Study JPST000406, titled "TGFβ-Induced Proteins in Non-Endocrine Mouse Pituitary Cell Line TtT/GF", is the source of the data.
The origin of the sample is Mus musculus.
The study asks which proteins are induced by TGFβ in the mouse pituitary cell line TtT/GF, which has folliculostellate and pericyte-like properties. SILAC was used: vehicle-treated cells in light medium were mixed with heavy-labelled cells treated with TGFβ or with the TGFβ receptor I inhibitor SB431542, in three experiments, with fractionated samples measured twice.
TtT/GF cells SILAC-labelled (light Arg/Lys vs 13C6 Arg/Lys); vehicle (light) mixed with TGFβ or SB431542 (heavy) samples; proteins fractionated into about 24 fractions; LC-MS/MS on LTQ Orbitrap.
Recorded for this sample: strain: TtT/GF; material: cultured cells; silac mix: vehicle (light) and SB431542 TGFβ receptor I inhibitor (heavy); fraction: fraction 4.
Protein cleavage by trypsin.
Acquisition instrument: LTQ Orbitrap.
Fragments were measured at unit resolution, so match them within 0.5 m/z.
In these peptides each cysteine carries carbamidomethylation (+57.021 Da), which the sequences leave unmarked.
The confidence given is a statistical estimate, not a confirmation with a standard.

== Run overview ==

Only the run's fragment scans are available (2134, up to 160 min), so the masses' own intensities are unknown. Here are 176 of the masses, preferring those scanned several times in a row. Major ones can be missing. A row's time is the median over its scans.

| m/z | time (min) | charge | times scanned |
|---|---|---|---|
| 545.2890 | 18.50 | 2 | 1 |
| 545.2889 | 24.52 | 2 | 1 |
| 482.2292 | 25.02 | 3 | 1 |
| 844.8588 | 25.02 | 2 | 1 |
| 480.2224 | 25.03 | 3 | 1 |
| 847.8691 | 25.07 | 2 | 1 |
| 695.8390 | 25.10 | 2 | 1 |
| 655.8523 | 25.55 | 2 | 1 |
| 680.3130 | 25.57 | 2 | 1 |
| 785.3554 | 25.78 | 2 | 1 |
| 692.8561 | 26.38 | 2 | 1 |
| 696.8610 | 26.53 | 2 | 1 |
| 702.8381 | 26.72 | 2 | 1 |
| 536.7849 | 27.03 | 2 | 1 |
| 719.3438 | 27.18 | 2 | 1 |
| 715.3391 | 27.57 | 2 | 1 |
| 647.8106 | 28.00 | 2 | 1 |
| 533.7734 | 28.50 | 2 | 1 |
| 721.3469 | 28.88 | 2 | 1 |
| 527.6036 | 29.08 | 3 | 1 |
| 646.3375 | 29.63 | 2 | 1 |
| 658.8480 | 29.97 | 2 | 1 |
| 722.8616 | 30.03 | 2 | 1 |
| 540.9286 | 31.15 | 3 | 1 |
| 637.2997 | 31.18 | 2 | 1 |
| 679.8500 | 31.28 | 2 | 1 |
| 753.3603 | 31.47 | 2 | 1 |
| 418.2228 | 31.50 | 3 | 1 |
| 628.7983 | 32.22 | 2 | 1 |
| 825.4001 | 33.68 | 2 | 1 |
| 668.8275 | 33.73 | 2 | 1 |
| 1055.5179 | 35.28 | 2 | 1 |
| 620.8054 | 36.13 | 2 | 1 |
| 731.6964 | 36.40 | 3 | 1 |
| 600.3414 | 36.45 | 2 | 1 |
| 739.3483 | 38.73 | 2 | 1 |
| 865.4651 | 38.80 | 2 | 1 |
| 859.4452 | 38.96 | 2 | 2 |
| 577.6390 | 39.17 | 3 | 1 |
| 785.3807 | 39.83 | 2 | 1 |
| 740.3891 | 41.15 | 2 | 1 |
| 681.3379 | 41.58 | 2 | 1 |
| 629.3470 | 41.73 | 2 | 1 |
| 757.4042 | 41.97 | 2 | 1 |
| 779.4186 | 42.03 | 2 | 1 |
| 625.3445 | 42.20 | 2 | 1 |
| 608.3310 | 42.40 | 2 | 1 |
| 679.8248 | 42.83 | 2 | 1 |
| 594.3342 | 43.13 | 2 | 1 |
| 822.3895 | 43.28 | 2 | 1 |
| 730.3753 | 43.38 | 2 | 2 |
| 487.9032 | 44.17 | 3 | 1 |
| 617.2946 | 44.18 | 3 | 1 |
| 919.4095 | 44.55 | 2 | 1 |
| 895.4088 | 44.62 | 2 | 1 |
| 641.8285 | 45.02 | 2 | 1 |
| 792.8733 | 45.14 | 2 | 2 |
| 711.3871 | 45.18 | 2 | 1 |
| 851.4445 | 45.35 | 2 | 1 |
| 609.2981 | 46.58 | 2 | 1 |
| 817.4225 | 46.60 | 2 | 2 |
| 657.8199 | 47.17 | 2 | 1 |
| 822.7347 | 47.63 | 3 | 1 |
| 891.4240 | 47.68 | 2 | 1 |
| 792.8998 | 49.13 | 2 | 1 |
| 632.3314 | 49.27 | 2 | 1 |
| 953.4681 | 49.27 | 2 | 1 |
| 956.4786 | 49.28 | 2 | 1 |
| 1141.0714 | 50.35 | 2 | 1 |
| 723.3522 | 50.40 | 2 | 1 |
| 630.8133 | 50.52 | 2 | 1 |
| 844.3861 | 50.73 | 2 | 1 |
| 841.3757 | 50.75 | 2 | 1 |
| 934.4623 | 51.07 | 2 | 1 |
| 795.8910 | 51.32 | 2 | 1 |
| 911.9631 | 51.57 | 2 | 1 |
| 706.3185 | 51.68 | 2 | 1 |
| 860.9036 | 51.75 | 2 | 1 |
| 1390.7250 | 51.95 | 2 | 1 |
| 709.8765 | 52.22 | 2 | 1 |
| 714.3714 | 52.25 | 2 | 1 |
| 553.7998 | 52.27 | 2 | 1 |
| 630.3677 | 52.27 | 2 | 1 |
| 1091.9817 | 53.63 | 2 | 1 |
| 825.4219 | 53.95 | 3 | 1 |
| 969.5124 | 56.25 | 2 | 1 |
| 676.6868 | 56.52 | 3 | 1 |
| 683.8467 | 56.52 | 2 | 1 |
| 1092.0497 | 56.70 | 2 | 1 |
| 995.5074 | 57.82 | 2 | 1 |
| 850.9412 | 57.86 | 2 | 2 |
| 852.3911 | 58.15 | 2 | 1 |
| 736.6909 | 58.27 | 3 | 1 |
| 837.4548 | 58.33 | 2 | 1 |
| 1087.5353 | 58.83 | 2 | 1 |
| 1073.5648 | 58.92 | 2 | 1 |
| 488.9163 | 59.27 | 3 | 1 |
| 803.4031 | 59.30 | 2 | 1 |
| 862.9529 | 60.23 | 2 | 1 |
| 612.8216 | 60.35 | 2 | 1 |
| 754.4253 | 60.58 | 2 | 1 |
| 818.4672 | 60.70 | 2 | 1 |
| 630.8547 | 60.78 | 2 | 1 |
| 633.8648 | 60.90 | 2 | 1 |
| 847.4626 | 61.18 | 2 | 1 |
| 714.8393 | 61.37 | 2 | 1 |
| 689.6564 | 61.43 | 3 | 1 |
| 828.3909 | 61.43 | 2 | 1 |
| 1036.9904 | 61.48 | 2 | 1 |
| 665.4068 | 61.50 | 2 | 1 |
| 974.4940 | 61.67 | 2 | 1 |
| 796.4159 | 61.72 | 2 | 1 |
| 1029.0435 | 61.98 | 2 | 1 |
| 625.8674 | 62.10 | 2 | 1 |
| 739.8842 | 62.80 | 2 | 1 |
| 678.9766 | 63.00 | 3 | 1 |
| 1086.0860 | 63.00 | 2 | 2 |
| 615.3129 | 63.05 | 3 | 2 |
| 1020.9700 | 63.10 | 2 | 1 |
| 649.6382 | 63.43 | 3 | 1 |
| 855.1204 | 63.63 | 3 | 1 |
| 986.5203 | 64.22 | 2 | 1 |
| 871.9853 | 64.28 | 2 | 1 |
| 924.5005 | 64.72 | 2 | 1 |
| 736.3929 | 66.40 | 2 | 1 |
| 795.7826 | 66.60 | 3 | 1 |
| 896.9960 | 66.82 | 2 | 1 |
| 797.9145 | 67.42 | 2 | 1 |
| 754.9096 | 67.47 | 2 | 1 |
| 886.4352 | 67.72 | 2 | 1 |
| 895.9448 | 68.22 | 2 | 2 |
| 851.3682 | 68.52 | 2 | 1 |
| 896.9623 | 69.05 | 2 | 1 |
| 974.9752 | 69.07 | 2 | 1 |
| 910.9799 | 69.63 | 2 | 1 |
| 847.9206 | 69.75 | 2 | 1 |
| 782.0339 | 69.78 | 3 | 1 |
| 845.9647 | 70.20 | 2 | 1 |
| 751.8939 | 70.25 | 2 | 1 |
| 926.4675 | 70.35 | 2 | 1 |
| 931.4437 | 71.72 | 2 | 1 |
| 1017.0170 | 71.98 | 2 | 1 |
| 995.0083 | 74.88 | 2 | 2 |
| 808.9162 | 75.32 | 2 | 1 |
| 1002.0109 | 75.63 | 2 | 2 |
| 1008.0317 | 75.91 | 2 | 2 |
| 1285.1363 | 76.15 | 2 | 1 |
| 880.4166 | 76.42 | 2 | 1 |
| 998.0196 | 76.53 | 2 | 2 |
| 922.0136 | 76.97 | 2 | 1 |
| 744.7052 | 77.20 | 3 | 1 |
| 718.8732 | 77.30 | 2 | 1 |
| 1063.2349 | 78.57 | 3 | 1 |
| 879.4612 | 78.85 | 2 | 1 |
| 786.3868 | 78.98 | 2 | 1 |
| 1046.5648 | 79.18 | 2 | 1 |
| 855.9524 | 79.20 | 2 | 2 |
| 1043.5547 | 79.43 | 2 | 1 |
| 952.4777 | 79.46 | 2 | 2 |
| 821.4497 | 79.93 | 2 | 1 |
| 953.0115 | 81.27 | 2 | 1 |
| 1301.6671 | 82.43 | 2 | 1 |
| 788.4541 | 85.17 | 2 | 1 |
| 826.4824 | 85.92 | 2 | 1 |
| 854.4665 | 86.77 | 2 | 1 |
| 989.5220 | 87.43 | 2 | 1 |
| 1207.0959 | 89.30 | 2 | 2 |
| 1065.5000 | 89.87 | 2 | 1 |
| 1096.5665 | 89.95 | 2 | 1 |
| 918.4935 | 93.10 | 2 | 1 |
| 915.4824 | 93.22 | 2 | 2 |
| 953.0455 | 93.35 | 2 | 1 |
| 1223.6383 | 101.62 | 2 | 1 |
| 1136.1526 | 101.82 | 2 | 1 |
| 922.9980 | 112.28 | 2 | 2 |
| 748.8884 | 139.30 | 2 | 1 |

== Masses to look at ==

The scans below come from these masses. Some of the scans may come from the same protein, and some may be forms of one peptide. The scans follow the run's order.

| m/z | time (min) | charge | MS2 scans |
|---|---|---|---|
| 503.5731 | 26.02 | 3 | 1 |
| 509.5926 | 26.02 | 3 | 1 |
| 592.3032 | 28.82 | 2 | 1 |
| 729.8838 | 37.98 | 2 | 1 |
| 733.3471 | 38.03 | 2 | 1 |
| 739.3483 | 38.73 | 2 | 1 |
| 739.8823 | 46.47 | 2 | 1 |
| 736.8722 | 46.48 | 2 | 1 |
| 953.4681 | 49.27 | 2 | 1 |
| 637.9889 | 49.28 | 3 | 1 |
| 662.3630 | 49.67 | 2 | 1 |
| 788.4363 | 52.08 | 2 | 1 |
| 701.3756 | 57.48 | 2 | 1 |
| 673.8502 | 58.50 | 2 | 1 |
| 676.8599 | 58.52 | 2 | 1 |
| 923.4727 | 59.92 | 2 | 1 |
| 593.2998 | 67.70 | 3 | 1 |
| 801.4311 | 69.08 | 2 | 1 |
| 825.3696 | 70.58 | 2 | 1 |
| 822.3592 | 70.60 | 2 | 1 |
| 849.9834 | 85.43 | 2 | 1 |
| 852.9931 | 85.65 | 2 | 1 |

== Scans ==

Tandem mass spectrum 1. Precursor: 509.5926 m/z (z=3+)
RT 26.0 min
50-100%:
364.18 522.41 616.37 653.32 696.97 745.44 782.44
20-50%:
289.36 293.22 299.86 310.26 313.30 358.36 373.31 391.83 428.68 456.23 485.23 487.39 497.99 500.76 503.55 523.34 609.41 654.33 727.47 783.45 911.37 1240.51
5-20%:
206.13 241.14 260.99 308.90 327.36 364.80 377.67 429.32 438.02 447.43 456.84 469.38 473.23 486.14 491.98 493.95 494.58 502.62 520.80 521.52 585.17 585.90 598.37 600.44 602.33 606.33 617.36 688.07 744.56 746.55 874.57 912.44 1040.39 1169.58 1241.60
Best match: FR(+6)PDMEEEEAK(+6)K(+6), almost certain, 99%
Source protein: Proteasome subunit beta type-7 (Psmb7, P70195)
Explained peaks: 293.22 is b2-NH3, 308.90 is y5²⁺, 310.26 is b2, 327.36 is b5²⁺, 358.36 is y3, 373.31 is y6²⁺, 391.83 is b6²⁺, 438.02 is y7²⁺, 447.43 is b7-H2O²⁺, 456.23 is b7²⁺, 469.38 is y4-H2O, 487.39 is y4, 503.55 is y8²⁺, 520.80 is b8²⁺, 522.41 is b4, 523.34 is b4 iso1, 585.17 is b9²⁺, 598.37 is y5-H2O, 600.44 is y10-H2O²⁺, 609.41 is y10²⁺, 616.37 is y5, 617.36 is y5 iso1, 653.32 is b5, 654.33 is b5 iso1, 688.07 is b11²⁺, 727.47 is y6-H2O, 745.44 is y6, 746.55 is y6 iso1, 782.44 is b6, 783.45 is b6 iso1, 874.57 is y7, 911.37 is b7, 912.44 is b7 iso1, 1040.39 is b8, 1169.58 is b9, 1240.51 is b10, 1241.60 is b10 iso1

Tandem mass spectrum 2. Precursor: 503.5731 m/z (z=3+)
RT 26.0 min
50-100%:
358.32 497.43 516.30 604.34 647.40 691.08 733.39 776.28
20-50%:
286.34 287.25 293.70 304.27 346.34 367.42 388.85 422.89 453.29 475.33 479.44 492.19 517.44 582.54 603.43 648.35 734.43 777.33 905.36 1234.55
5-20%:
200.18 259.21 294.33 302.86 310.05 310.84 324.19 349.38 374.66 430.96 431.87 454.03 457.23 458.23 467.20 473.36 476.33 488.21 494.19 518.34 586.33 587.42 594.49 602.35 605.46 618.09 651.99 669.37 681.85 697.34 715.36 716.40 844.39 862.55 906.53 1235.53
Best match: FRPDMEEEEAKK, almost certain, 99%
Source protein: Proteasome subunit beta type-7 (Psmb7, P70195)
Explained peaks: 302.86 is y5²⁺, 304.27 is b2, 324.19 is b5²⁺, 346.34 is y3, 367.42 is y6²⁺, 388.85 is b6²⁺, 431.87 is y7²⁺, 453.29 is b7²⁺, 457.23 is y4-H2O, 458.23 is y4-NH3, 475.33 is y4, 476.33 is y4 iso1, 488.21 is a4 or y8-H2O²⁺, 497.43 is y8²⁺, 516.30 is b4, 517.44 is b4 iso1, 582.54 is b9²⁺, 586.33 is y5-H2O, 594.49 is y10-H2O²⁺, 603.43 is y10²⁺, 604.34 is y5, 605.46 is y5 iso1, 618.09 is b10²⁺, 647.40 is b5, 648.35 is b5 iso1, 733.39 is y6, 734.43 is y6 iso1, 776.28 is b6, 777.33 is b6 iso1, 862.55 is y7, 905.36 is b7, 906.53 is b7 iso1, 1234.55 is b10, 1235.53 is b10 iso1

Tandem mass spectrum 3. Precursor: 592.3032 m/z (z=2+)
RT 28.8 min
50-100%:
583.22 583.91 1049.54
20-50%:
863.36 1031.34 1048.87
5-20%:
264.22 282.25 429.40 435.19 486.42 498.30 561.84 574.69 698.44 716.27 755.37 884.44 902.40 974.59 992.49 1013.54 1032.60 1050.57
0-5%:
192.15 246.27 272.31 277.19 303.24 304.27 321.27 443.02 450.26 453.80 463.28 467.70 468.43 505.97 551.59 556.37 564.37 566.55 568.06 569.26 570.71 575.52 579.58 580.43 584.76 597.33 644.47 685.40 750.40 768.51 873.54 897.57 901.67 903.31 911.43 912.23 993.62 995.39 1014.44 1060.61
Best match: K(+6)GEFETGFEK(+6), almost certain, 99%
Source protein: Eukaryotic peptide chain release factor GTP-binding subunit ERF3A (Gspt1, Q8R050) (or a close relative)
Explained peaks: 192.15 is b2, 264.22 is y2-H2O, 282.25 is y2, 303.24 is b3-H2O, 304.27 is b3-NH3, 321.27 is b3, 429.40 is y3, 450.26 is b4-H2O, 486.42 is y4, 580.43 is b5-NH3, 583.22 is prec-H2O²⁺, 597.33 is b5, 698.44 is b6, 716.27 is y6, 755.37 is b7, 863.36 is y7, 884.44 is b8-H2O, 902.40 is b8, 903.31 is b8 iso1, 974.59 is y8-H2O, 992.49 is y8, 993.62 is y8 iso1, 1013.54 is b9-H2O, 1031.34 is b9, 1049.54 is y9, 1050.57 is y9 iso1

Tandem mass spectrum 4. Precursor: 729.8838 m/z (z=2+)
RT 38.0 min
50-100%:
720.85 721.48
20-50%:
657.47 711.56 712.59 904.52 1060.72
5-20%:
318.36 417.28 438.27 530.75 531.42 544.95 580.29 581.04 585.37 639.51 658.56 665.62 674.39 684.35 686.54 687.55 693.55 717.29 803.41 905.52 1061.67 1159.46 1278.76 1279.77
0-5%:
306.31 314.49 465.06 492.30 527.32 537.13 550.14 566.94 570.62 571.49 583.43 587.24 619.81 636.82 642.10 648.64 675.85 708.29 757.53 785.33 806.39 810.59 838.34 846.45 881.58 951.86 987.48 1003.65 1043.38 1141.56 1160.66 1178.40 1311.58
Best match: EGIVGVTEEQVHR(+6), almost certain, 99%
Source protein: SUN domain-containing protein 2 (Sun2, Q8BJS4)
Explained peaks: 318.36 is y2, 417.28 is y3, 438.27 is b5-H2O, 530.75 is y9²⁺, 580.29 is y10²⁺, 636.82 is y11²⁺, 657.47 is y5-NH3, 658.56 is y5-NH3 iso1, 665.62 is y12²⁺, 674.39 is y5, 720.85 is prec-H2O²⁺, 803.41 is y6, 904.52 is y7, 905.52 is y7 iso1, 1003.65 is y8, 1060.72 is y9, 1061.67 is y9 iso1, 1159.46 is y10, 1160.66 is y10 iso1, 1278.76 is b12, 1279.77 is b12 iso1

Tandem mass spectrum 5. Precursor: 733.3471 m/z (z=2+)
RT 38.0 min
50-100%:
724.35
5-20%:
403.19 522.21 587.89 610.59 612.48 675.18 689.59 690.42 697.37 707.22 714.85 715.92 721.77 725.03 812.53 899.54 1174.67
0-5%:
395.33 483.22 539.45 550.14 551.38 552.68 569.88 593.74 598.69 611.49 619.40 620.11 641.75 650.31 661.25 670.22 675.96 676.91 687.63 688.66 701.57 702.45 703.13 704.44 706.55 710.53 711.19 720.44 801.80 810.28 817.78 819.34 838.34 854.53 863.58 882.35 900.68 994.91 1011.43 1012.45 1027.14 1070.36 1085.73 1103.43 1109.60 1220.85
Best match: QYAGFSTVEESNK(+6), almost certain, 99%
Source protein: Methylmalonyl-CoA mutase, mitochondrial (Mmut, P16332)
Explained peaks: 403.19 is b4-NH3, 587.89 is y11²⁺, 612.48 is y5, 724.35 is prec-H2O²⁺, 812.53 is y7, 854.53 is b8, 899.54 is y8, 900.68 is y8 iso1, 1174.67 is y11

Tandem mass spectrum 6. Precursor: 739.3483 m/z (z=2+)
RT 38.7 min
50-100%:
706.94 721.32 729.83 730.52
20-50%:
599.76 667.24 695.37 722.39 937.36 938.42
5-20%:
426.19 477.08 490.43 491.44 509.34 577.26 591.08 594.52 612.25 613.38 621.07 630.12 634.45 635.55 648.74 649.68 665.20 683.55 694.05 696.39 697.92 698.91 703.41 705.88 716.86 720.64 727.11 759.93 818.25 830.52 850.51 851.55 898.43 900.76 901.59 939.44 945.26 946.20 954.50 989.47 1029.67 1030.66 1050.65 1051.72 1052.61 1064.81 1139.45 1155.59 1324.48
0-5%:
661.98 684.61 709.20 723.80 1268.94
Best match: SMTQEAFQESSVK(+6), almost certain, 99%
Source protein: SUN domain-containing protein 2 (Sun2, Q8BJS4)
Explained peaks: 426.19 is y4, 577.26 is b5, 683.55 is y6, 684.61 is y6 iso1, 730.52 is prec-H2O²⁺, 830.52 is y7, 901.59 is y8, 1030.66 is y9, 1139.45 is b10

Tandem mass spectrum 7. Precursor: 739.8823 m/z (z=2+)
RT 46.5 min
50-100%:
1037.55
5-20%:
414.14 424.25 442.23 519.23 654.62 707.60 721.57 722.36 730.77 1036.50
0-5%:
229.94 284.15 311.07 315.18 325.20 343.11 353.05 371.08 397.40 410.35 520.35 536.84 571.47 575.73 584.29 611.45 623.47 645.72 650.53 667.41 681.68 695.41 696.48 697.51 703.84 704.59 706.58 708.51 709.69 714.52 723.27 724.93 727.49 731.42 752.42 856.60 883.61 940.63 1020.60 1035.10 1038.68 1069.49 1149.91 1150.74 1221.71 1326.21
Best match: VASALPGMENVQEK(+6), almost certain, 99%
Source protein: Ras-related protein Rab-6B (Rab6b, P61294)
Explained peaks: 311.07 is b4-H2O, 414.14 is a5, 424.25 is b5-H2O, 442.23 is b5, 519.23 is y9²⁺, 575.73 is y10²⁺, 611.45 is y11²⁺, 730.77 is prec-H2O²⁺, 752.42 is y6, 883.61 is y7, 1037.55 is y9, 1038.68 is y9 iso1, 1069.49 is b11, 1150.74 is y10

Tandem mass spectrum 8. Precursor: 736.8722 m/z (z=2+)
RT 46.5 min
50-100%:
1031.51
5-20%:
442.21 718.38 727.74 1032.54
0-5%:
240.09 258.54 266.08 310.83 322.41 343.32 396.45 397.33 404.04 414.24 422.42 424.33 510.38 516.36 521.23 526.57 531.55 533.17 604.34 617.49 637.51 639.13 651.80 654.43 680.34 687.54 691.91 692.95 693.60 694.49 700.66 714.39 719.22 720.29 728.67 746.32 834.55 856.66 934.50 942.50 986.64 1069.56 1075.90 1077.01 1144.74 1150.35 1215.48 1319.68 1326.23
Compared with scan 7, this peptide measures about 6.02 Da lighter. Shared peaks include that scan's b5 and b11. Shifted by that mass, divided by the ion's charge: that scan's y9 to 1031.51, y9²⁺ to 516.36.
Best match: VASALPGMENVQEK, almost certain, 99%
Source protein: Ras-related protein Rab-6B (Rab6b, P61294)
Explained peaks: 414.24 is a5, 424.33 is b5-H2O, 442.21 is b5, 516.36 is y9²⁺, 651.80 is y12²⁺, 727.74 is prec-H2O²⁺, 1031.51 is y9, 1032.54 is y9 iso1, 1069.56 is b11

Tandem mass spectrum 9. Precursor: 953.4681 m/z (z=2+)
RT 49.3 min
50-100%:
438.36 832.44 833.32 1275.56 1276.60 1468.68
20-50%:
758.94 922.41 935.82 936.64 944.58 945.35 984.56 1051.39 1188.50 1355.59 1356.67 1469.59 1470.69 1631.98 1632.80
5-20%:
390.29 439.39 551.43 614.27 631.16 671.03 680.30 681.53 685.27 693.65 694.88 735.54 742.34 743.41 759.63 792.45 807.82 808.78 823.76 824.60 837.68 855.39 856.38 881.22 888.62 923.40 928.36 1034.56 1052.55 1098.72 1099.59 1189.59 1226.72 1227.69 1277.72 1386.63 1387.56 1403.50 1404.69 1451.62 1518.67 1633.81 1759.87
Best match: IEFLQSHENQEIYQK, almost certain, 99%
Source protein: Importin subunit alpha-5 (Kpna1, Q60960) (or a close relative)
Explained peaks: 390.29 is b3, 438.36 is y3, 439.39 is y3 iso1, 551.43 is y4, 614.27 is b5-NH3, 631.16 is b5, 680.30 is y5, 758.94 is y12²⁺, 832.44 is y13²⁺, 855.39 is b7, 922.41 is y7, 923.40 is y7 iso1, 944.58 is prec-H2O²⁺, 945.35 is prec-NH3²⁺, 984.56 is b8, 1051.39 is y8, 1052.55 is y8 iso1, 1098.72 is b9, 1099.59 is b9 iso1, 1188.50 is y9, 1189.59 is y9 iso1, 1226.72 is b10, 1275.56 is y10, 1276.60 is y10 iso1, 1355.59 is b11, 1356.67 is b11 iso1, 1386.63 is y11-NH3, 1387.56 is y11-NH3 iso1, 1403.50 is y11, 1404.69 is y11 iso1, 1451.62 is b12-NH3, 1468.68 is b12, 1469.59 is b12 iso1, 1631.98 is b13, 1632.80 is b13 iso1, 1759.87 is b14

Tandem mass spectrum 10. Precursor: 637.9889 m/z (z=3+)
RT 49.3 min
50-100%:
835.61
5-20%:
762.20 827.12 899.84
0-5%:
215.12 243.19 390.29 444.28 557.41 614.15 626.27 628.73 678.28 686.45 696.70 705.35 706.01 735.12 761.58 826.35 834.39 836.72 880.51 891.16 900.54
Against scan 9, the neutral mass is about 6.02 Da heavier. Recurring here: scan 9's b3. Shifted by that mass, divided by the ion's charge: scan 9's y3 to 444.28, y4 to 557.41, y5 to 686.45, y12²⁺ to 762.20, y13²⁺ to 835.61.
Best match: IEFLQSHENQEIYQK(+6), almost certain, 99%
Source protein: Importin subunit alpha-5 (Kpna1, Q60960) (or a close relative)
Explained peaks: 215.12 is a2, 243.19 is b2, 390.29 is b3, 444.28 is y3, 557.41 is y4, 686.45 is y5, 705.35 is y11²⁺, 762.20 is y12²⁺, 835.61 is y13²⁺, 891.16 is y14-H2O²⁺

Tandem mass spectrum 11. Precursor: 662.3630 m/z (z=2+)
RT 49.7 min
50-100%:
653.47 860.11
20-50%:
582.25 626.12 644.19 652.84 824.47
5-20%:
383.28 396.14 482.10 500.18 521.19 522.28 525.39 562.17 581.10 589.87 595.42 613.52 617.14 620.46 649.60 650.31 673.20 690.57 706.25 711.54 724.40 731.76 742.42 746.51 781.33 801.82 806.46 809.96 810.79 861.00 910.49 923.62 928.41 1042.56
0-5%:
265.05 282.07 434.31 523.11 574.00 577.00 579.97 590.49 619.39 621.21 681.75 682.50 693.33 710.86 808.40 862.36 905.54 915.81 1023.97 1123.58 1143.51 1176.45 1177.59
Best match: SITVVLEGENTR(+6), almost certain, 99%
Source protein: DNA replication licensing factor MCM7 (Mcm7, Q61881)
Explained peaks: 282.07 is y2, 383.28 is b4-H2O, 396.14 is y3, 525.39 is y4, 582.25 is y5, 595.42 is b6-H2O, 613.52 is b6, 653.47 is prec-H2O²⁺, 693.33 is y6-H2O, 711.54 is y6, 724.40 is b7-H2O, 742.42 is b7, 806.46 is y7-H2O, 824.47 is y7, 905.54 is y8-H2O, 910.49 is b9-H2O, 923.62 is y8, 928.41 is b9, 1042.56 is b10, 1123.58 is y10, 1143.51 is b11

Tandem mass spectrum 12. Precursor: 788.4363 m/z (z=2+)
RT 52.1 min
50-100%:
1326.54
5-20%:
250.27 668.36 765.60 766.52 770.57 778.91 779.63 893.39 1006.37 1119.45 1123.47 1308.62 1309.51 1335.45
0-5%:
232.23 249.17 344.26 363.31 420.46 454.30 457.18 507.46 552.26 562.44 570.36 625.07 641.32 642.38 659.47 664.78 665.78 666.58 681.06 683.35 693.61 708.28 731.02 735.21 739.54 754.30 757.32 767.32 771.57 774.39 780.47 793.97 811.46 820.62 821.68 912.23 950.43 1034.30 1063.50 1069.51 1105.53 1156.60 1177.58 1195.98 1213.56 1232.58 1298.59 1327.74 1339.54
Best match: NTQIIIQEESGIPK(+6), almost certain, 99%
Source protein: Methylmalonyl-CoA mutase, mitochondrial (Mmut, P16332)
Explained peaks: 232.23 is y2-H2O, 250.27 is y2, 344.26 is b3, 420.46 is y4, 457.18 is b4, 507.46 is y5, 570.36 is b5, 681.06 is y12²⁺, 683.35 is b6, 765.60 is y7, 779.63 is prec-H2O²⁺, 893.39 is y8, 1006.37 is y9, 1069.51 is b9, 1119.45 is y10, 1156.60 is b10, 1213.56 is b11, 1232.58 is y11, 1308.62 is b12-H2O, 1309.51 is b12-H2O iso1, 1326.54 is b12

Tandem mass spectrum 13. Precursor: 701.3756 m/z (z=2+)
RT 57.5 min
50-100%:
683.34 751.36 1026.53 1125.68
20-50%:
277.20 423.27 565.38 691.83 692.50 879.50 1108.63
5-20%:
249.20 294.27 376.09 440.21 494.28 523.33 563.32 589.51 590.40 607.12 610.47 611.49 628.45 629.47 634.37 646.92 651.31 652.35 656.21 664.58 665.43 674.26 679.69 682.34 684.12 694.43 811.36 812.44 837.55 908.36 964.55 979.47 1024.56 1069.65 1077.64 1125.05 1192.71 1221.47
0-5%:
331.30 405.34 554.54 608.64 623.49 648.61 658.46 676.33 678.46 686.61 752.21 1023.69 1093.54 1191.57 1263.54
Best match: IYVFQGEAAEIR(+6), almost certain, 99%
Source protein: Chondroitin sulfate proteoglycan 4 (Cspg4, Q8VHY0)
Explained peaks: 249.20 is a2, 277.20 is b2, 294.27 is y2, 376.09 is b3 or y7²⁺, 405.34 is y3-H2O, 423.27 is y3, 440.21 is y8²⁺, 494.28 is y4, 523.33 is b4, 563.32 is y10²⁺, 565.38 is y5, 623.49 is a5, 634.37 is b5-NH3, 651.31 is b5, 652.35 is b5 iso1, 676.33 is y6-H2O, 692.50 is prec-H2O²⁺, 694.43 is y6, 751.36 is y7, 752.21 is y7 iso1, 837.55 is b7, 879.50 is y8, 908.36 is b8, 979.47 is b9, 1026.53 is y9, 1108.63 is b10, 1125.68 is y10, 1221.47 is b11

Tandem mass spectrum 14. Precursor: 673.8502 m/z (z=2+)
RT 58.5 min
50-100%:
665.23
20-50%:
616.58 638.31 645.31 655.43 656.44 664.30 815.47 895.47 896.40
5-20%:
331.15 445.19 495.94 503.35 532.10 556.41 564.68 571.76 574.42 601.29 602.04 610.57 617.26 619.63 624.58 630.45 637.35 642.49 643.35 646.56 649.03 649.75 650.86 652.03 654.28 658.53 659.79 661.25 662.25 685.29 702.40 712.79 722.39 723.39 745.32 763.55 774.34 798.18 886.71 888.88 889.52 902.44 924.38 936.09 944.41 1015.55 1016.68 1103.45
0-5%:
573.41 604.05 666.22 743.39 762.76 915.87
Best match: AFLAELEQNSPK, almost certain, 99%
Source protein: Microtubule-actin cross-linking factor 1, isoforms 1/2/3/4 (Macf1, Q9QXZ0)
Explained peaks: 331.15 is y3, 445.19 is y4, 532.10 is b5, 564.68 is y10²⁺, 573.41 is y5, 638.31 is y11²⁺, 645.31 is b6, 665.23 is prec-H2O²⁺, 685.29 is y6-NH3, 702.40 is y6, 774.34 is b7, 815.47 is y7, 902.44 is b8, 944.41 is y8, 1015.55 is y9, 1016.68 is y9 iso1, 1103.45 is b10

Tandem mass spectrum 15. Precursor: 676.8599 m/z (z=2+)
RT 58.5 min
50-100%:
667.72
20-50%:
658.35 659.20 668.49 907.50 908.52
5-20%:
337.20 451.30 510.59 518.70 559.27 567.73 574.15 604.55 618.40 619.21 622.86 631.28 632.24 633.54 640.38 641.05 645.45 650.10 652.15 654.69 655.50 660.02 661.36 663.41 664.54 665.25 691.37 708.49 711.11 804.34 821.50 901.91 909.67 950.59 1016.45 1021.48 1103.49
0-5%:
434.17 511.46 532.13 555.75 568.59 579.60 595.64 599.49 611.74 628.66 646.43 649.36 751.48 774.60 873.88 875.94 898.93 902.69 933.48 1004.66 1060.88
Relative to scan 14, this peptide measures about 6.02 Da heavier. Shared peaks include that scan's b6, b7 and b10. Shifted by that mass: that scan's y3 to 337.20, y4 to 451.30, y6 to 708.49, y7 to 821.50, y8 to 950.59.
Best match: AFLAELEQNSPK(+6), almost certain, 99%
Source protein: Microtubule-actin cross-linking factor 1, isoforms 1/2/3/4 (Macf1, Q9QXZ0)
Explained peaks: 337.20 is y3, 451.30 is y4, 567.73 is y10²⁺, 645.45 is b6, 646.43 is b6 iso1, 667.72 is prec-H2O²⁺, 691.37 is y6-NH3, 708.49 is y6, 774.60 is b7, 821.50 is y7, 933.48 is y8-NH3, 950.59 is y8, 1016.45 is b9, 1021.48 is y9, 1103.49 is b10

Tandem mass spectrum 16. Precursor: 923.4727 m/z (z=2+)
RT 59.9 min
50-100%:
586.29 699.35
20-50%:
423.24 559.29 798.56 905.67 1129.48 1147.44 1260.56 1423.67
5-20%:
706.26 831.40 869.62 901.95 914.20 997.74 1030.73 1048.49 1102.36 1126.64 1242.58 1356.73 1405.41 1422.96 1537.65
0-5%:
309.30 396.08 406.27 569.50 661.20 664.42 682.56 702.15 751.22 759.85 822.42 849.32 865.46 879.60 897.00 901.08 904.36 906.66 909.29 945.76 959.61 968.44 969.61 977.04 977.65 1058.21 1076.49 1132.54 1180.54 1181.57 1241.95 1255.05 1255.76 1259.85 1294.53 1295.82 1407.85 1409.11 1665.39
Best match: LASAFTEEQAVLYNQR(+6), almost certain, 99%
Source protein: Signal recognition particle subunit SRP68 (Srp68, Q8BMA6)
Explained peaks: 309.30 is y2, 406.27 is y3-NH3, 423.24 is y3, 586.29 is y4, 699.35 is y5, 798.56 is y6, 849.32 is b8, 869.62 is y7, 914.20 is prec-H2O²⁺, 959.61 is b9-H2O, 977.65 is b9, 997.74 is y8, 1048.49 is b10, 1126.64 is y9, 1129.48 is b11-H2O, 1147.44 is b11, 1242.58 is b12-H2O, 1255.76 is y10, 1260.56 is b12, 1356.73 is y11, 1423.67 is b13, 1537.65 is b14

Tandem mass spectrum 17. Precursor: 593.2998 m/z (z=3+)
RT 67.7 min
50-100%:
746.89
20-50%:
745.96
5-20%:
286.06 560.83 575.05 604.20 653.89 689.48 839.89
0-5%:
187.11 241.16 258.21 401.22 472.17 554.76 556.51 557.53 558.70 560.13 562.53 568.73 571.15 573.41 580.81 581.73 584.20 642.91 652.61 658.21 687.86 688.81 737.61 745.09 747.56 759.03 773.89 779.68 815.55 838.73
Best match: VWDAVSGDELMTLAHK(+6), highly likely, 90%
Source protein: Serine-threonine kinase receptor-associated protein (Strap, Q9Z1Z2)
Explained peaks: 258.21 is a2, 286.06 is b2, 401.22 is b3, 472.17 is b4, 560.83 is y10²⁺, 571.15 is b5, 604.20 is y11²⁺, 653.89 is y12²⁺, 689.48 is y13²⁺, 746.89 is y14²⁺, 839.89 is y15²⁺

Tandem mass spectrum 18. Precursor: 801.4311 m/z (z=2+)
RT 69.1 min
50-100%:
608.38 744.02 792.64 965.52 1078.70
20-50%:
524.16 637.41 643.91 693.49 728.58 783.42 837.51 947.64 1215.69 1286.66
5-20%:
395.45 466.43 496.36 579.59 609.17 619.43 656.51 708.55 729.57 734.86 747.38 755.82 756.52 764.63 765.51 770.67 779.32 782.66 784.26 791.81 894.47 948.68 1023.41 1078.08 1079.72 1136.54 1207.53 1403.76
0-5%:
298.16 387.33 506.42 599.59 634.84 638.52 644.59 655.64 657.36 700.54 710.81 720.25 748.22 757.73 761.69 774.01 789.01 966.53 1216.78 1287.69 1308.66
Best match: DTVAHIQEELATLR(+6), almost certain, 99%
Source protein: SUN domain-containing protein 2 (Sun2, Q8BJS4)
Explained peaks: 298.16 is b3-H2O, 387.33 is b4, 395.45 is y3, 466.43 is y4, 496.36 is a5, 506.42 is b5-H2O, 524.16 is b5, 579.59 is y5, 608.38 is y10²⁺, 619.43 is b6-H2O, 637.41 is b6, 638.52 is b6 iso1, 643.91 is y11²⁺, 693.49 is y12²⁺, 708.55 is y6, 744.02 is y13²⁺, 747.38 is b7-H2O, 748.22 is b7-H2O iso1, 765.51 is b7, 792.64 is prec-H2O²⁺, 837.51 is y7, 894.47 is b8, 947.64 is y8-H2O, 948.68 is y8-H2O iso1, 965.52 is y8, 966.53 is y8 iso1, 1023.41 is b9, 1078.70 is y9, 1079.72 is y9 iso1, 1136.54 is b10, 1207.53 is b11, 1215.69 is y10, 1216.78 is y10 iso1, 1286.66 is y11, 1287.69 is y11 iso1, 1308.66 is b12, 1403.76 is b13-H2O

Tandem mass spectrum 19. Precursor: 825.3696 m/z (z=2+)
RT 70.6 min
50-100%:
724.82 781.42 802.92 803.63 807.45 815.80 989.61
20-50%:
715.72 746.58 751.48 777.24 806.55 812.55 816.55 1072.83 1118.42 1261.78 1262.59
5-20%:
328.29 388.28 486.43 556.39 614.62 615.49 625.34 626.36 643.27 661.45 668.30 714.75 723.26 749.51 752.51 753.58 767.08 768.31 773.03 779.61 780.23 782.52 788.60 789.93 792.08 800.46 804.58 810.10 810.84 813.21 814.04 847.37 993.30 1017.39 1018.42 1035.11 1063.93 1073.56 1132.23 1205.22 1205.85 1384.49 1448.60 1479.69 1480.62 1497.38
Best match: NSWGSEWGMEGYIK(+6), almost certain, 99%
Source protein: Procathepsin L (Ctsl, P06797)
Explained peaks: 388.28 is b3, 486.43 is y4, 615.49 is y5, 643.27 is b6-H2O, 661.45 is b6, 724.82 is y12²⁺, 746.58 is y6, 749.51 is b13²⁺, 803.63 is y7, 804.58 is y7 iso1, 816.55 is prec-H2O²⁺, 847.37 is b7, 989.61 is y8, 1017.39 is b9-H2O, 1018.42 is b9-NH3, 1118.42 is y9, 1205.85 is y10, 1262.59 is y11, 1384.49 is b12, 1448.60 is y12, 1479.69 is b13-H2O, 1480.62 is b13-NH3

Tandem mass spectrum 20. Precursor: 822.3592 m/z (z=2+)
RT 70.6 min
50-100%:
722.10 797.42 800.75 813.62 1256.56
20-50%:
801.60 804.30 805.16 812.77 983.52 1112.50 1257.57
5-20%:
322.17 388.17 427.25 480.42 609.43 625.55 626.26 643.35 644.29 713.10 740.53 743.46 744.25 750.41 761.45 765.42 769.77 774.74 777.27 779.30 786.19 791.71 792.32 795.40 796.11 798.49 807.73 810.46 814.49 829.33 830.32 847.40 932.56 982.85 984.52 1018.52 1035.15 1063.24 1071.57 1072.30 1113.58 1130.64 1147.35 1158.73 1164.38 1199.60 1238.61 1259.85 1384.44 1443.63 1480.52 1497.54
Against scan 19, this peptide measures about 6.02 Da lighter. Shared peaks include scan 19's b3, b7 and b12. Shifted by that mass: scan 19's y4 to 480.42, y5 to 609.43, y6 to 740.53, y7 to 797.42, y8 to 983.52.
Best match: NSWGSEWGMEGYIK, almost certain, 99%
Source protein: Procathepsin L (Ctsl, P06797)
Explained peaks: 388.17 is b3, 427.25 is b4-H2O, 480.42 is y4, 609.43 is y5, 643.35 is b6-H2O, 713.10 is y12-H2O²⁺, 722.10 is y12²⁺, 740.53 is y6, 765.42 is y13²⁺, 779.30 is y7-H2O, 797.42 is y7, 798.49 is y7 iso1, 813.62 is prec-H2O²⁺, 829.33 is b7-H2O, 830.32 is b7-NH3, 847.40 is b7, 983.52 is y8, 984.52 is y8 iso1, 1018.52 is b9-NH3, 1112.50 is y9, 1113.58 is y9 iso1, 1147.35 is b10-NH3, 1164.38 is b10, 1199.60 is y10, 1238.61 is y11-H2O, 1256.56 is y11, 1257.57 is y11 iso1, 1384.44 is b12, 1480.52 is b13-NH3, 1497.54 is b13

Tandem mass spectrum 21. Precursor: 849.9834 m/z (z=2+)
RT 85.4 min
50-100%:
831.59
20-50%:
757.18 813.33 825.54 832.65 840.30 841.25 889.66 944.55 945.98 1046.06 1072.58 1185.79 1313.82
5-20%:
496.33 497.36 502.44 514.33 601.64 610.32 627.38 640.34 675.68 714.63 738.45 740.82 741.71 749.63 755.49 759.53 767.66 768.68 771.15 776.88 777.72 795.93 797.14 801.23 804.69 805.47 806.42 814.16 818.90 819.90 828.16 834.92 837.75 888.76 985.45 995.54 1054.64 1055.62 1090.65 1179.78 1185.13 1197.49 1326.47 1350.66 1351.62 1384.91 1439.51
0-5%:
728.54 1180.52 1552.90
Best match: ISNAQLQTELVEILK, almost certain, 99%
Source protein: Cullin-5 (Cul5, Q9D5V5)
Explained peaks: 496.33 is b5-H2O, 497.36 is b5-NH3, 502.44 is y4, 514.33 is b5, 601.64 is y5, 610.32 is b6-NH3, 627.38 is b6, 714.63 is y6, 738.45 is b7-NH3, 755.49 is b7, 825.54 is y7-H2O, 944.55 is y8, 985.45 is b9, 1054.64 is y9-H2O, 1072.58 is y9, 1179.78 is b11-H2O, 1180.52 is b11-NH3, 1185.79 is y10, 1197.49 is b11, 1313.82 is y11, 1326.47 is b12, 1384.91 is y12, 1552.90 is b14

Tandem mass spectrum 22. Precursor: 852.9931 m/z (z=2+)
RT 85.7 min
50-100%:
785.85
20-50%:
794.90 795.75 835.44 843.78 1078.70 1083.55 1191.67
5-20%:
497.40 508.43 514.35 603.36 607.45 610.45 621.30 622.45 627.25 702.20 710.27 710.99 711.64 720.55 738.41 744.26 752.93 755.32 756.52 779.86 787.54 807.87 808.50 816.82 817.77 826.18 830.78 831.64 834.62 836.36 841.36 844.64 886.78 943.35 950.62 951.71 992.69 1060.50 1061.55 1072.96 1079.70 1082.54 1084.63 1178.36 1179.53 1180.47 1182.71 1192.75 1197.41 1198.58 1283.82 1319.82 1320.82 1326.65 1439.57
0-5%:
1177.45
Compared with scan 21, this peptide measures about 6.02 Da heavier. Recurring here: scan 21's b5, b6, b7 and b12. Moved by the same mass: scan 21's y4 to 508.43, y5 to 607.45, y6 to 720.55, y8 to 950.62, y9 to 1078.70.
Best match: ISNAQLQTELVEILK(+6), almost certain, 99%
Source protein: Cullin-5 (Cul5, Q9D5V5)
Explained peaks: 497.40 is b5-NH3, 508.43 is y4, 514.35 is b5, 607.45 is y5, 610.45 is b6-NH3, 627.25 is b6, 720.55 is y6, 738.41 is b7-NH3, 752.93 is y13²⁺, 755.32 is b7, 843.78 is prec-H2O²⁺, 950.62 is y8, 951.71 is y8 iso1, 1078.70 is y9, 1079.70 is y9 iso1, 1191.67 is y10, 1192.75 is y10 iso1, 1319.82 is y11, 1320.82 is y11 iso1, 1326.65 is b12

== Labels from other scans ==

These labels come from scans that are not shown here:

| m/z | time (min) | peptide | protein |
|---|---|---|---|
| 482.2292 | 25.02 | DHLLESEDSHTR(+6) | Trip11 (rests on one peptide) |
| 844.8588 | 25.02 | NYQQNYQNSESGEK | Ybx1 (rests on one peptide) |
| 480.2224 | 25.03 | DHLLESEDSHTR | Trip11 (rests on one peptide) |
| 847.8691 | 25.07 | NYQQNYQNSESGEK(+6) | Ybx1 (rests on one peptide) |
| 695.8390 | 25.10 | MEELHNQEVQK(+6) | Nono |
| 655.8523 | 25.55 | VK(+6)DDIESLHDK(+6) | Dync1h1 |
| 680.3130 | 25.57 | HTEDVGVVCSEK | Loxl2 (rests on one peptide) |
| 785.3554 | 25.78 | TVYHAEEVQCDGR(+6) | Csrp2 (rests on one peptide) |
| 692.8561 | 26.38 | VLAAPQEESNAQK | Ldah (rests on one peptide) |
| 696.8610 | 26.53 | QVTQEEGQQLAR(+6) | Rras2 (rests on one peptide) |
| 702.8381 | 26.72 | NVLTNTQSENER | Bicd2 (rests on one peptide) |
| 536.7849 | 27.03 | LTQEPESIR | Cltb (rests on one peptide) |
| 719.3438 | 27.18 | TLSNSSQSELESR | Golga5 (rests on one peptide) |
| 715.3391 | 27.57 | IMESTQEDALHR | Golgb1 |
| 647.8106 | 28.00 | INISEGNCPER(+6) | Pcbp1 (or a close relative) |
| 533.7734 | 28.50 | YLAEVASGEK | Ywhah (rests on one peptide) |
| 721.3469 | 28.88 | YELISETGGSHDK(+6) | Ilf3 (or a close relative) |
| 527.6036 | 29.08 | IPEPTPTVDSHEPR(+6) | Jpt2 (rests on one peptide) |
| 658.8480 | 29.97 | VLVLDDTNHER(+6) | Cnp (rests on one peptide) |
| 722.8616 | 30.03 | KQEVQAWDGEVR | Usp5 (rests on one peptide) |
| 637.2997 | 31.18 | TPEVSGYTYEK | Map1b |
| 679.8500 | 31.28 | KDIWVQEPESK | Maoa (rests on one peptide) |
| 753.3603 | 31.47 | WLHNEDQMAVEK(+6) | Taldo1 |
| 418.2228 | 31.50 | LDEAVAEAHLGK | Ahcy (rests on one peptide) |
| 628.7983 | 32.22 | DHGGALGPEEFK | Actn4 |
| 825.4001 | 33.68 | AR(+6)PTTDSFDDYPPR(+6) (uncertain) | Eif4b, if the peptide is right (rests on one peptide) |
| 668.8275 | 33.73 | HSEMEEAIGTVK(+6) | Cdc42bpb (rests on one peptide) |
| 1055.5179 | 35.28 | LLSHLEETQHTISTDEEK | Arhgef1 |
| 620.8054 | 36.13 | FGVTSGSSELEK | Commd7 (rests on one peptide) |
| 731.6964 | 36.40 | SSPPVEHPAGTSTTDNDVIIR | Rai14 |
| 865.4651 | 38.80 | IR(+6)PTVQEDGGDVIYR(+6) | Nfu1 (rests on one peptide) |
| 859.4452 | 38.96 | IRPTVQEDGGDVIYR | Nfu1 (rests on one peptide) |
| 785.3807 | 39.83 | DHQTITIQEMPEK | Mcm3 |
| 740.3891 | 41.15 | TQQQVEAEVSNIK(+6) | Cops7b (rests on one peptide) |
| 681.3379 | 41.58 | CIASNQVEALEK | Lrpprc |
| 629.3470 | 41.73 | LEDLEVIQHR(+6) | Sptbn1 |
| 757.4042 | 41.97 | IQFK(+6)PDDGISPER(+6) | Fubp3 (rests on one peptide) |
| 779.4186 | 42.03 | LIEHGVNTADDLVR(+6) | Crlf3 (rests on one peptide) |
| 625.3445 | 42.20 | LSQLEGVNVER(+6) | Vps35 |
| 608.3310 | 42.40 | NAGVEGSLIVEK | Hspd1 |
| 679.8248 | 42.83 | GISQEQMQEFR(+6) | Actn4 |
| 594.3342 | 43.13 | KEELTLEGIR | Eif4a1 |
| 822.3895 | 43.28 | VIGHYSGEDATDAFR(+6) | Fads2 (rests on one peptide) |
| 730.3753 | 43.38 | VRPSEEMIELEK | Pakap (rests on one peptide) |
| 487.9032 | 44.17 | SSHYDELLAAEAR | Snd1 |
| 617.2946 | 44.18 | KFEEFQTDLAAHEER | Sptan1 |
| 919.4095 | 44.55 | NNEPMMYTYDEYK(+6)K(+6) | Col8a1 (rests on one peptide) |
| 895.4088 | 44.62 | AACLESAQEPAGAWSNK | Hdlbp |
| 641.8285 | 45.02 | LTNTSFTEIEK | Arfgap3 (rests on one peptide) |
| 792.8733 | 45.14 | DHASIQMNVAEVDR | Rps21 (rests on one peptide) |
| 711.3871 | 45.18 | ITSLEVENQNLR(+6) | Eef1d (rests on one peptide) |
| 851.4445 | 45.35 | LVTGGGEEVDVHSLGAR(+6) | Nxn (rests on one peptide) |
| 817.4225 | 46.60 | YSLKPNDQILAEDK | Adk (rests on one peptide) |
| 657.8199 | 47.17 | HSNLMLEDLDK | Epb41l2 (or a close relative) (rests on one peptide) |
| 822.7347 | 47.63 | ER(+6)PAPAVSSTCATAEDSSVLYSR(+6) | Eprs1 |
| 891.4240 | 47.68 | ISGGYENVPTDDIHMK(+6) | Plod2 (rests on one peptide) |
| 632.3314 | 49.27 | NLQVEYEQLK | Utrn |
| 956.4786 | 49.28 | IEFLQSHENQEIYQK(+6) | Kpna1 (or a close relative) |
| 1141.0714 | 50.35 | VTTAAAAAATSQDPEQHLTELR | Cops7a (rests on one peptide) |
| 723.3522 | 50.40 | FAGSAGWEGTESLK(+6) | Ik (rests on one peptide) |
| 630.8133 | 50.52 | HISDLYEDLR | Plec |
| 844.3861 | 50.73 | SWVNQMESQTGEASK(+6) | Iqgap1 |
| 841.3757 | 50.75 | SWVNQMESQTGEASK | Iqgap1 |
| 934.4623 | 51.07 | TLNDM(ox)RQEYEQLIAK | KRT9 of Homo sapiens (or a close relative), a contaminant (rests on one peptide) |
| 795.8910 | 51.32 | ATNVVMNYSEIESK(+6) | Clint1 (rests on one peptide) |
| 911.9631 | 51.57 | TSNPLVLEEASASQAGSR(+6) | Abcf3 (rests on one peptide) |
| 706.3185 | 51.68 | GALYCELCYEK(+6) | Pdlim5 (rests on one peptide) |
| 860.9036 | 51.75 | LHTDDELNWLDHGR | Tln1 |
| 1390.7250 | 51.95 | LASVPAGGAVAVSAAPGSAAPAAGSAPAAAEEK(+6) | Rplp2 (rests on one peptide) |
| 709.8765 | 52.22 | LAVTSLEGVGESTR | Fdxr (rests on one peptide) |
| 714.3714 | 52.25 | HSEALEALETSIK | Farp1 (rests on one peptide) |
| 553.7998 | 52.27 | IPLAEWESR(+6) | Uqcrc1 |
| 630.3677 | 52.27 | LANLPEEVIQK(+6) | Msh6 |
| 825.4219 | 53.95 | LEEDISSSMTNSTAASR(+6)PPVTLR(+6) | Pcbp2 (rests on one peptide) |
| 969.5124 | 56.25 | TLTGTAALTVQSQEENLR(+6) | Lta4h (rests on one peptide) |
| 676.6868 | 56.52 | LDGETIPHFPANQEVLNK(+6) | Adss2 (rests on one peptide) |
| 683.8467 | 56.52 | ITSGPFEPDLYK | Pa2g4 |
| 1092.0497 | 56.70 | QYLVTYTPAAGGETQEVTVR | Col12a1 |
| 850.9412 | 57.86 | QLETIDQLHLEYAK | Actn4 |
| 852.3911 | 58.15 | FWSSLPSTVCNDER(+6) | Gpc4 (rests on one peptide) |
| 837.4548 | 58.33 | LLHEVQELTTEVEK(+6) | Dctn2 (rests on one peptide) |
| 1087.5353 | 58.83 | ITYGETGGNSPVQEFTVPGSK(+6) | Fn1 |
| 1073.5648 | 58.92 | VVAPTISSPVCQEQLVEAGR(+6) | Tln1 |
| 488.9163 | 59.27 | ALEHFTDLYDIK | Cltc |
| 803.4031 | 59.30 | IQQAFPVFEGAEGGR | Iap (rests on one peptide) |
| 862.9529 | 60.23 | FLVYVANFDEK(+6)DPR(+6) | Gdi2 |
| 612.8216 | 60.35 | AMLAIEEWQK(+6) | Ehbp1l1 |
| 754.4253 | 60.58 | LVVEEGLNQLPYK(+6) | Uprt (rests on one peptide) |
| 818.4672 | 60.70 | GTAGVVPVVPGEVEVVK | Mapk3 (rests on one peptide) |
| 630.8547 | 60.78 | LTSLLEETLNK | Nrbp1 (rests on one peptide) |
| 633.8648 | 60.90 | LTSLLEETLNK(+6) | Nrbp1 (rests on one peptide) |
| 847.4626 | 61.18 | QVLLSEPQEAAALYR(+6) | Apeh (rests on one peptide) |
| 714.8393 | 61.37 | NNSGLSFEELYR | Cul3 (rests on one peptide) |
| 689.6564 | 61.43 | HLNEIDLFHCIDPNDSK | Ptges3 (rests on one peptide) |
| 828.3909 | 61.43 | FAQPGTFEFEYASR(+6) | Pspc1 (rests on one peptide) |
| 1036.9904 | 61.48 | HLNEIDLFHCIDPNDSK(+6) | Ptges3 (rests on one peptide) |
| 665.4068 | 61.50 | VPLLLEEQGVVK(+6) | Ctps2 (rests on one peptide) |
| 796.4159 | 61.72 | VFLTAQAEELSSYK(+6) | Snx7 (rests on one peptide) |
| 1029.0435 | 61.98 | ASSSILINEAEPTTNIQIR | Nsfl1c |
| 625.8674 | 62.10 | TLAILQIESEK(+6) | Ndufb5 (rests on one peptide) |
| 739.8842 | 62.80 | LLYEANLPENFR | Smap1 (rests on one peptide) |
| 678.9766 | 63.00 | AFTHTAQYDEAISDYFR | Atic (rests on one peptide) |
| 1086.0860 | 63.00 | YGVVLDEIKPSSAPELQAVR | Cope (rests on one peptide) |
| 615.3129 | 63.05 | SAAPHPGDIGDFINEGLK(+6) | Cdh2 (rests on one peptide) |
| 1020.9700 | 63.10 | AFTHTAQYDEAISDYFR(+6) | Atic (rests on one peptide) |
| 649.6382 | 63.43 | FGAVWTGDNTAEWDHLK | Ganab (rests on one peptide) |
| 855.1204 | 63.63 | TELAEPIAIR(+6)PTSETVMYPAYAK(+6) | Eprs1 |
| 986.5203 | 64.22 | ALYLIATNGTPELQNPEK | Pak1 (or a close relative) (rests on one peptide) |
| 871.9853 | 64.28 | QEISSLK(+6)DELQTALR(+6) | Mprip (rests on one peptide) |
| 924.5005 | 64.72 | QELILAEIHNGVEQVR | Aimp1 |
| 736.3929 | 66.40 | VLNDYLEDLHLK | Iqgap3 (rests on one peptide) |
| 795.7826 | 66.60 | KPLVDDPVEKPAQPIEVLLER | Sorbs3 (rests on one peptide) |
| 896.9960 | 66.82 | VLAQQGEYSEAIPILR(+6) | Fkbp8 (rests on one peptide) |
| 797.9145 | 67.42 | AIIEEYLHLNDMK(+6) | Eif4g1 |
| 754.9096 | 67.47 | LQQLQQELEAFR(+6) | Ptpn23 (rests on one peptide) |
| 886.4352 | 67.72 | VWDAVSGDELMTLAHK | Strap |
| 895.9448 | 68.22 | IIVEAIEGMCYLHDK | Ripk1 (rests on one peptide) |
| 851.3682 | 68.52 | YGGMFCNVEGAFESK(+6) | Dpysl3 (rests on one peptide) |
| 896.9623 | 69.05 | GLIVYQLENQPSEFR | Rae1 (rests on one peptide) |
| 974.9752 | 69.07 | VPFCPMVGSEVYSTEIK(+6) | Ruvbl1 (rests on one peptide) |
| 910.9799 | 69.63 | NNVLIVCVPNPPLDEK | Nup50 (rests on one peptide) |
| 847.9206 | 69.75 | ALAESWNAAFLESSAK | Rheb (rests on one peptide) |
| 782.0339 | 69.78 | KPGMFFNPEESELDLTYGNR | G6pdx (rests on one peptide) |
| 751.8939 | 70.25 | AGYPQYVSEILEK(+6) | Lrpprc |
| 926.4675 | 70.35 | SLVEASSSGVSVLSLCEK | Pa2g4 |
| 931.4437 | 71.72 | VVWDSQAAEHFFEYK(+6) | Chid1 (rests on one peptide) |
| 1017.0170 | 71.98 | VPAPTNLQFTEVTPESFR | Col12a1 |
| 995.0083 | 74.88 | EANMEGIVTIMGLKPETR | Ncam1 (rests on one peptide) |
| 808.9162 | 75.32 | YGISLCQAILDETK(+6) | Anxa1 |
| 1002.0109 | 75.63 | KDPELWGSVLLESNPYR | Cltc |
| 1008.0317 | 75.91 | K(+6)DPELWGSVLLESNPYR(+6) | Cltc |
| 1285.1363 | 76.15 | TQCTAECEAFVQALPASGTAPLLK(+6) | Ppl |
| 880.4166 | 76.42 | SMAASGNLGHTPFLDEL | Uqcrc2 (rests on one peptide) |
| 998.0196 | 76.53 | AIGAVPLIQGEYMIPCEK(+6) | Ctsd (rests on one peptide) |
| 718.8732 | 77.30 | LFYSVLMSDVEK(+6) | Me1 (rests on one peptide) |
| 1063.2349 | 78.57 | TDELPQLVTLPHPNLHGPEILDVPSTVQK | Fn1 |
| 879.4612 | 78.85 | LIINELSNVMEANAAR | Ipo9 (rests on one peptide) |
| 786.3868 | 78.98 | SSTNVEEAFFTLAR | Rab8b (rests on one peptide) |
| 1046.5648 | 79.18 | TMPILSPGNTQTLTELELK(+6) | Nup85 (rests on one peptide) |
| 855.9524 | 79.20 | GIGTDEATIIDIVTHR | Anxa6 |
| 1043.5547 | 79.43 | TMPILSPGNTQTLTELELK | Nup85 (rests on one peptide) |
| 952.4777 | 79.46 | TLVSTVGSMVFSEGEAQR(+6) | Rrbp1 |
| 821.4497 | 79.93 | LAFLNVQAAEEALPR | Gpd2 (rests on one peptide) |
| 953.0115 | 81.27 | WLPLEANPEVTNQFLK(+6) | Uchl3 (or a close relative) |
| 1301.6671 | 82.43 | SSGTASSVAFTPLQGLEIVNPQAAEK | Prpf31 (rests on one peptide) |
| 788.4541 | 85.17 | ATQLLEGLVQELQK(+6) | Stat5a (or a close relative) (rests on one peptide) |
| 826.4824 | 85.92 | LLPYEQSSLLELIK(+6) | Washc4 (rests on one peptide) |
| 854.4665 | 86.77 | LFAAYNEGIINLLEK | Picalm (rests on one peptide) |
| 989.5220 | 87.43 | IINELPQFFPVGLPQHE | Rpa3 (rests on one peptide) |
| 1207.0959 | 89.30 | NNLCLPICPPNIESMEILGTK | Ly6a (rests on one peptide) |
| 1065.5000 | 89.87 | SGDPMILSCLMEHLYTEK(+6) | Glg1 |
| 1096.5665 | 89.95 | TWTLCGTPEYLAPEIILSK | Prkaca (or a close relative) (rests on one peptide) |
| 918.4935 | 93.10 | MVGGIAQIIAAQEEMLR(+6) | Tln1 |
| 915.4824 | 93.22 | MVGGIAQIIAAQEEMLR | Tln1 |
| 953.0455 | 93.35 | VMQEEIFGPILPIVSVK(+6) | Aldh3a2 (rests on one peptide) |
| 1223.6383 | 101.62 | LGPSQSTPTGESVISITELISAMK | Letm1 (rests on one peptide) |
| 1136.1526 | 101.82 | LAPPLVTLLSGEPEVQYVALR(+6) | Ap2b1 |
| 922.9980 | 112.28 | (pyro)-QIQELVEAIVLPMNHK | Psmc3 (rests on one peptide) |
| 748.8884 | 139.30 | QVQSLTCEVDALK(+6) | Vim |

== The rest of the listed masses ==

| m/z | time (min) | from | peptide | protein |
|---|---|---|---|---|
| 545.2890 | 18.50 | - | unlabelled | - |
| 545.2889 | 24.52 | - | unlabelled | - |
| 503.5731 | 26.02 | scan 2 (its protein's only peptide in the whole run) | FRPDMEEEEAKK | Psmb7 (rests on one peptide) |
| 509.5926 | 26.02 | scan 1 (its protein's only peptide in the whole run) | FR(+6)PDMEEEEAK(+6)K(+6) | Psmb7 (rests on one peptide) |
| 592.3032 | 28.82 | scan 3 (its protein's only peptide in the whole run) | K(+6)GEFETGFEK(+6) | Gspt1 (or a close relative) (rests on one peptide) |
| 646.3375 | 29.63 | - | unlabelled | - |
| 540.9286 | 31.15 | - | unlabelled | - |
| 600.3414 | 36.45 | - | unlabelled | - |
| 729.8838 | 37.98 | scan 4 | EGIVGVTEEQVHR(+6) | Sun2 |
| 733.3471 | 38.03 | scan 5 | QYAGFSTVEESNK(+6) | Mmut |
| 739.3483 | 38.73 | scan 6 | SMTQEAFQESSVK(+6) | Sun2 |
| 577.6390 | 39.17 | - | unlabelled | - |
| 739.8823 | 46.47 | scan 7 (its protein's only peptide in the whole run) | VASALPGMENVQEK(+6) | Rab6b (rests on one peptide) |
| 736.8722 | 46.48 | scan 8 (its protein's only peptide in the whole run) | VASALPGMENVQEK | Rab6b (rests on one peptide) |
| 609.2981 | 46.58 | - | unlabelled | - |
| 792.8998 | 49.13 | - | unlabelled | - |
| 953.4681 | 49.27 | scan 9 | IEFLQSHENQEIYQK | Kpna1 (or a close relative) |
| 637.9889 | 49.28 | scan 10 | IEFLQSHENQEIYQK(+6) | Kpna1 (or a close relative) |
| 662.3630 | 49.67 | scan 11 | SITVVLEGENTR(+6) | Mcm7 |
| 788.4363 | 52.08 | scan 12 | NTQIIIQEESGIPK(+6) | Mmut |
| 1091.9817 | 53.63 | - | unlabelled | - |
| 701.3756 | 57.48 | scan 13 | IYVFQGEAAEIR(+6) | Cspg4 |
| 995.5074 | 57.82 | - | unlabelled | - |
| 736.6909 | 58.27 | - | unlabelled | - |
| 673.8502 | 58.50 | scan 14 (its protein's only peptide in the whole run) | AFLAELEQNSPK | Macf1 (rests on one peptide) |
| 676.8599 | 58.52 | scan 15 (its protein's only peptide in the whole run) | AFLAELEQNSPK(+6) | Macf1 (rests on one peptide) |
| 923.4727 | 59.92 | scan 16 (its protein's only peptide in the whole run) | LASAFTEEQAVLYNQR(+6) | Srp68 (rests on one peptide) |
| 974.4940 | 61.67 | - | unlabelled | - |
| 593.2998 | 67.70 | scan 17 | VWDAVSGDELMTLAHK(+6) | Strap |
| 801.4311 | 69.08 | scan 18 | DTVAHIQEELATLR(+6) | Sun2 |
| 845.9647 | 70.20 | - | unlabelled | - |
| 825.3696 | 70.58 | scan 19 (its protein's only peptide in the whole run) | NSWGSEWGMEGYIK(+6) | Ctsl (rests on one peptide) |
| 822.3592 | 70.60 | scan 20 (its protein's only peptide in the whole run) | NSWGSEWGMEGYIK | Ctsl (rests on one peptide) |
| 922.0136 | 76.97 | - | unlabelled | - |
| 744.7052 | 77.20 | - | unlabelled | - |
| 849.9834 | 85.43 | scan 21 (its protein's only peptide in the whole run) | ISNAQLQTELVEILK | Cul5 (rests on one peptide) |
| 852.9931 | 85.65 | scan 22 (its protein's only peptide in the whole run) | ISNAQLQTELVEILK(+6) | Cul5 (rests on one peptide) |

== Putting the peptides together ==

- Scans 4, 6 and 18: 3 peptides of SUN domain-containing protein 2 (Sun2, Q8BJS4). These scans cover residues 364-377, 411-423 and 532-544 of its 731 residues.
- Scans 5 and 12: 2 peptides of Methylmalonyl-CoA mutase, mitochondrial (Mmut, P16332). These scans cover residues 107-119 and 405-418 of its 748 residues.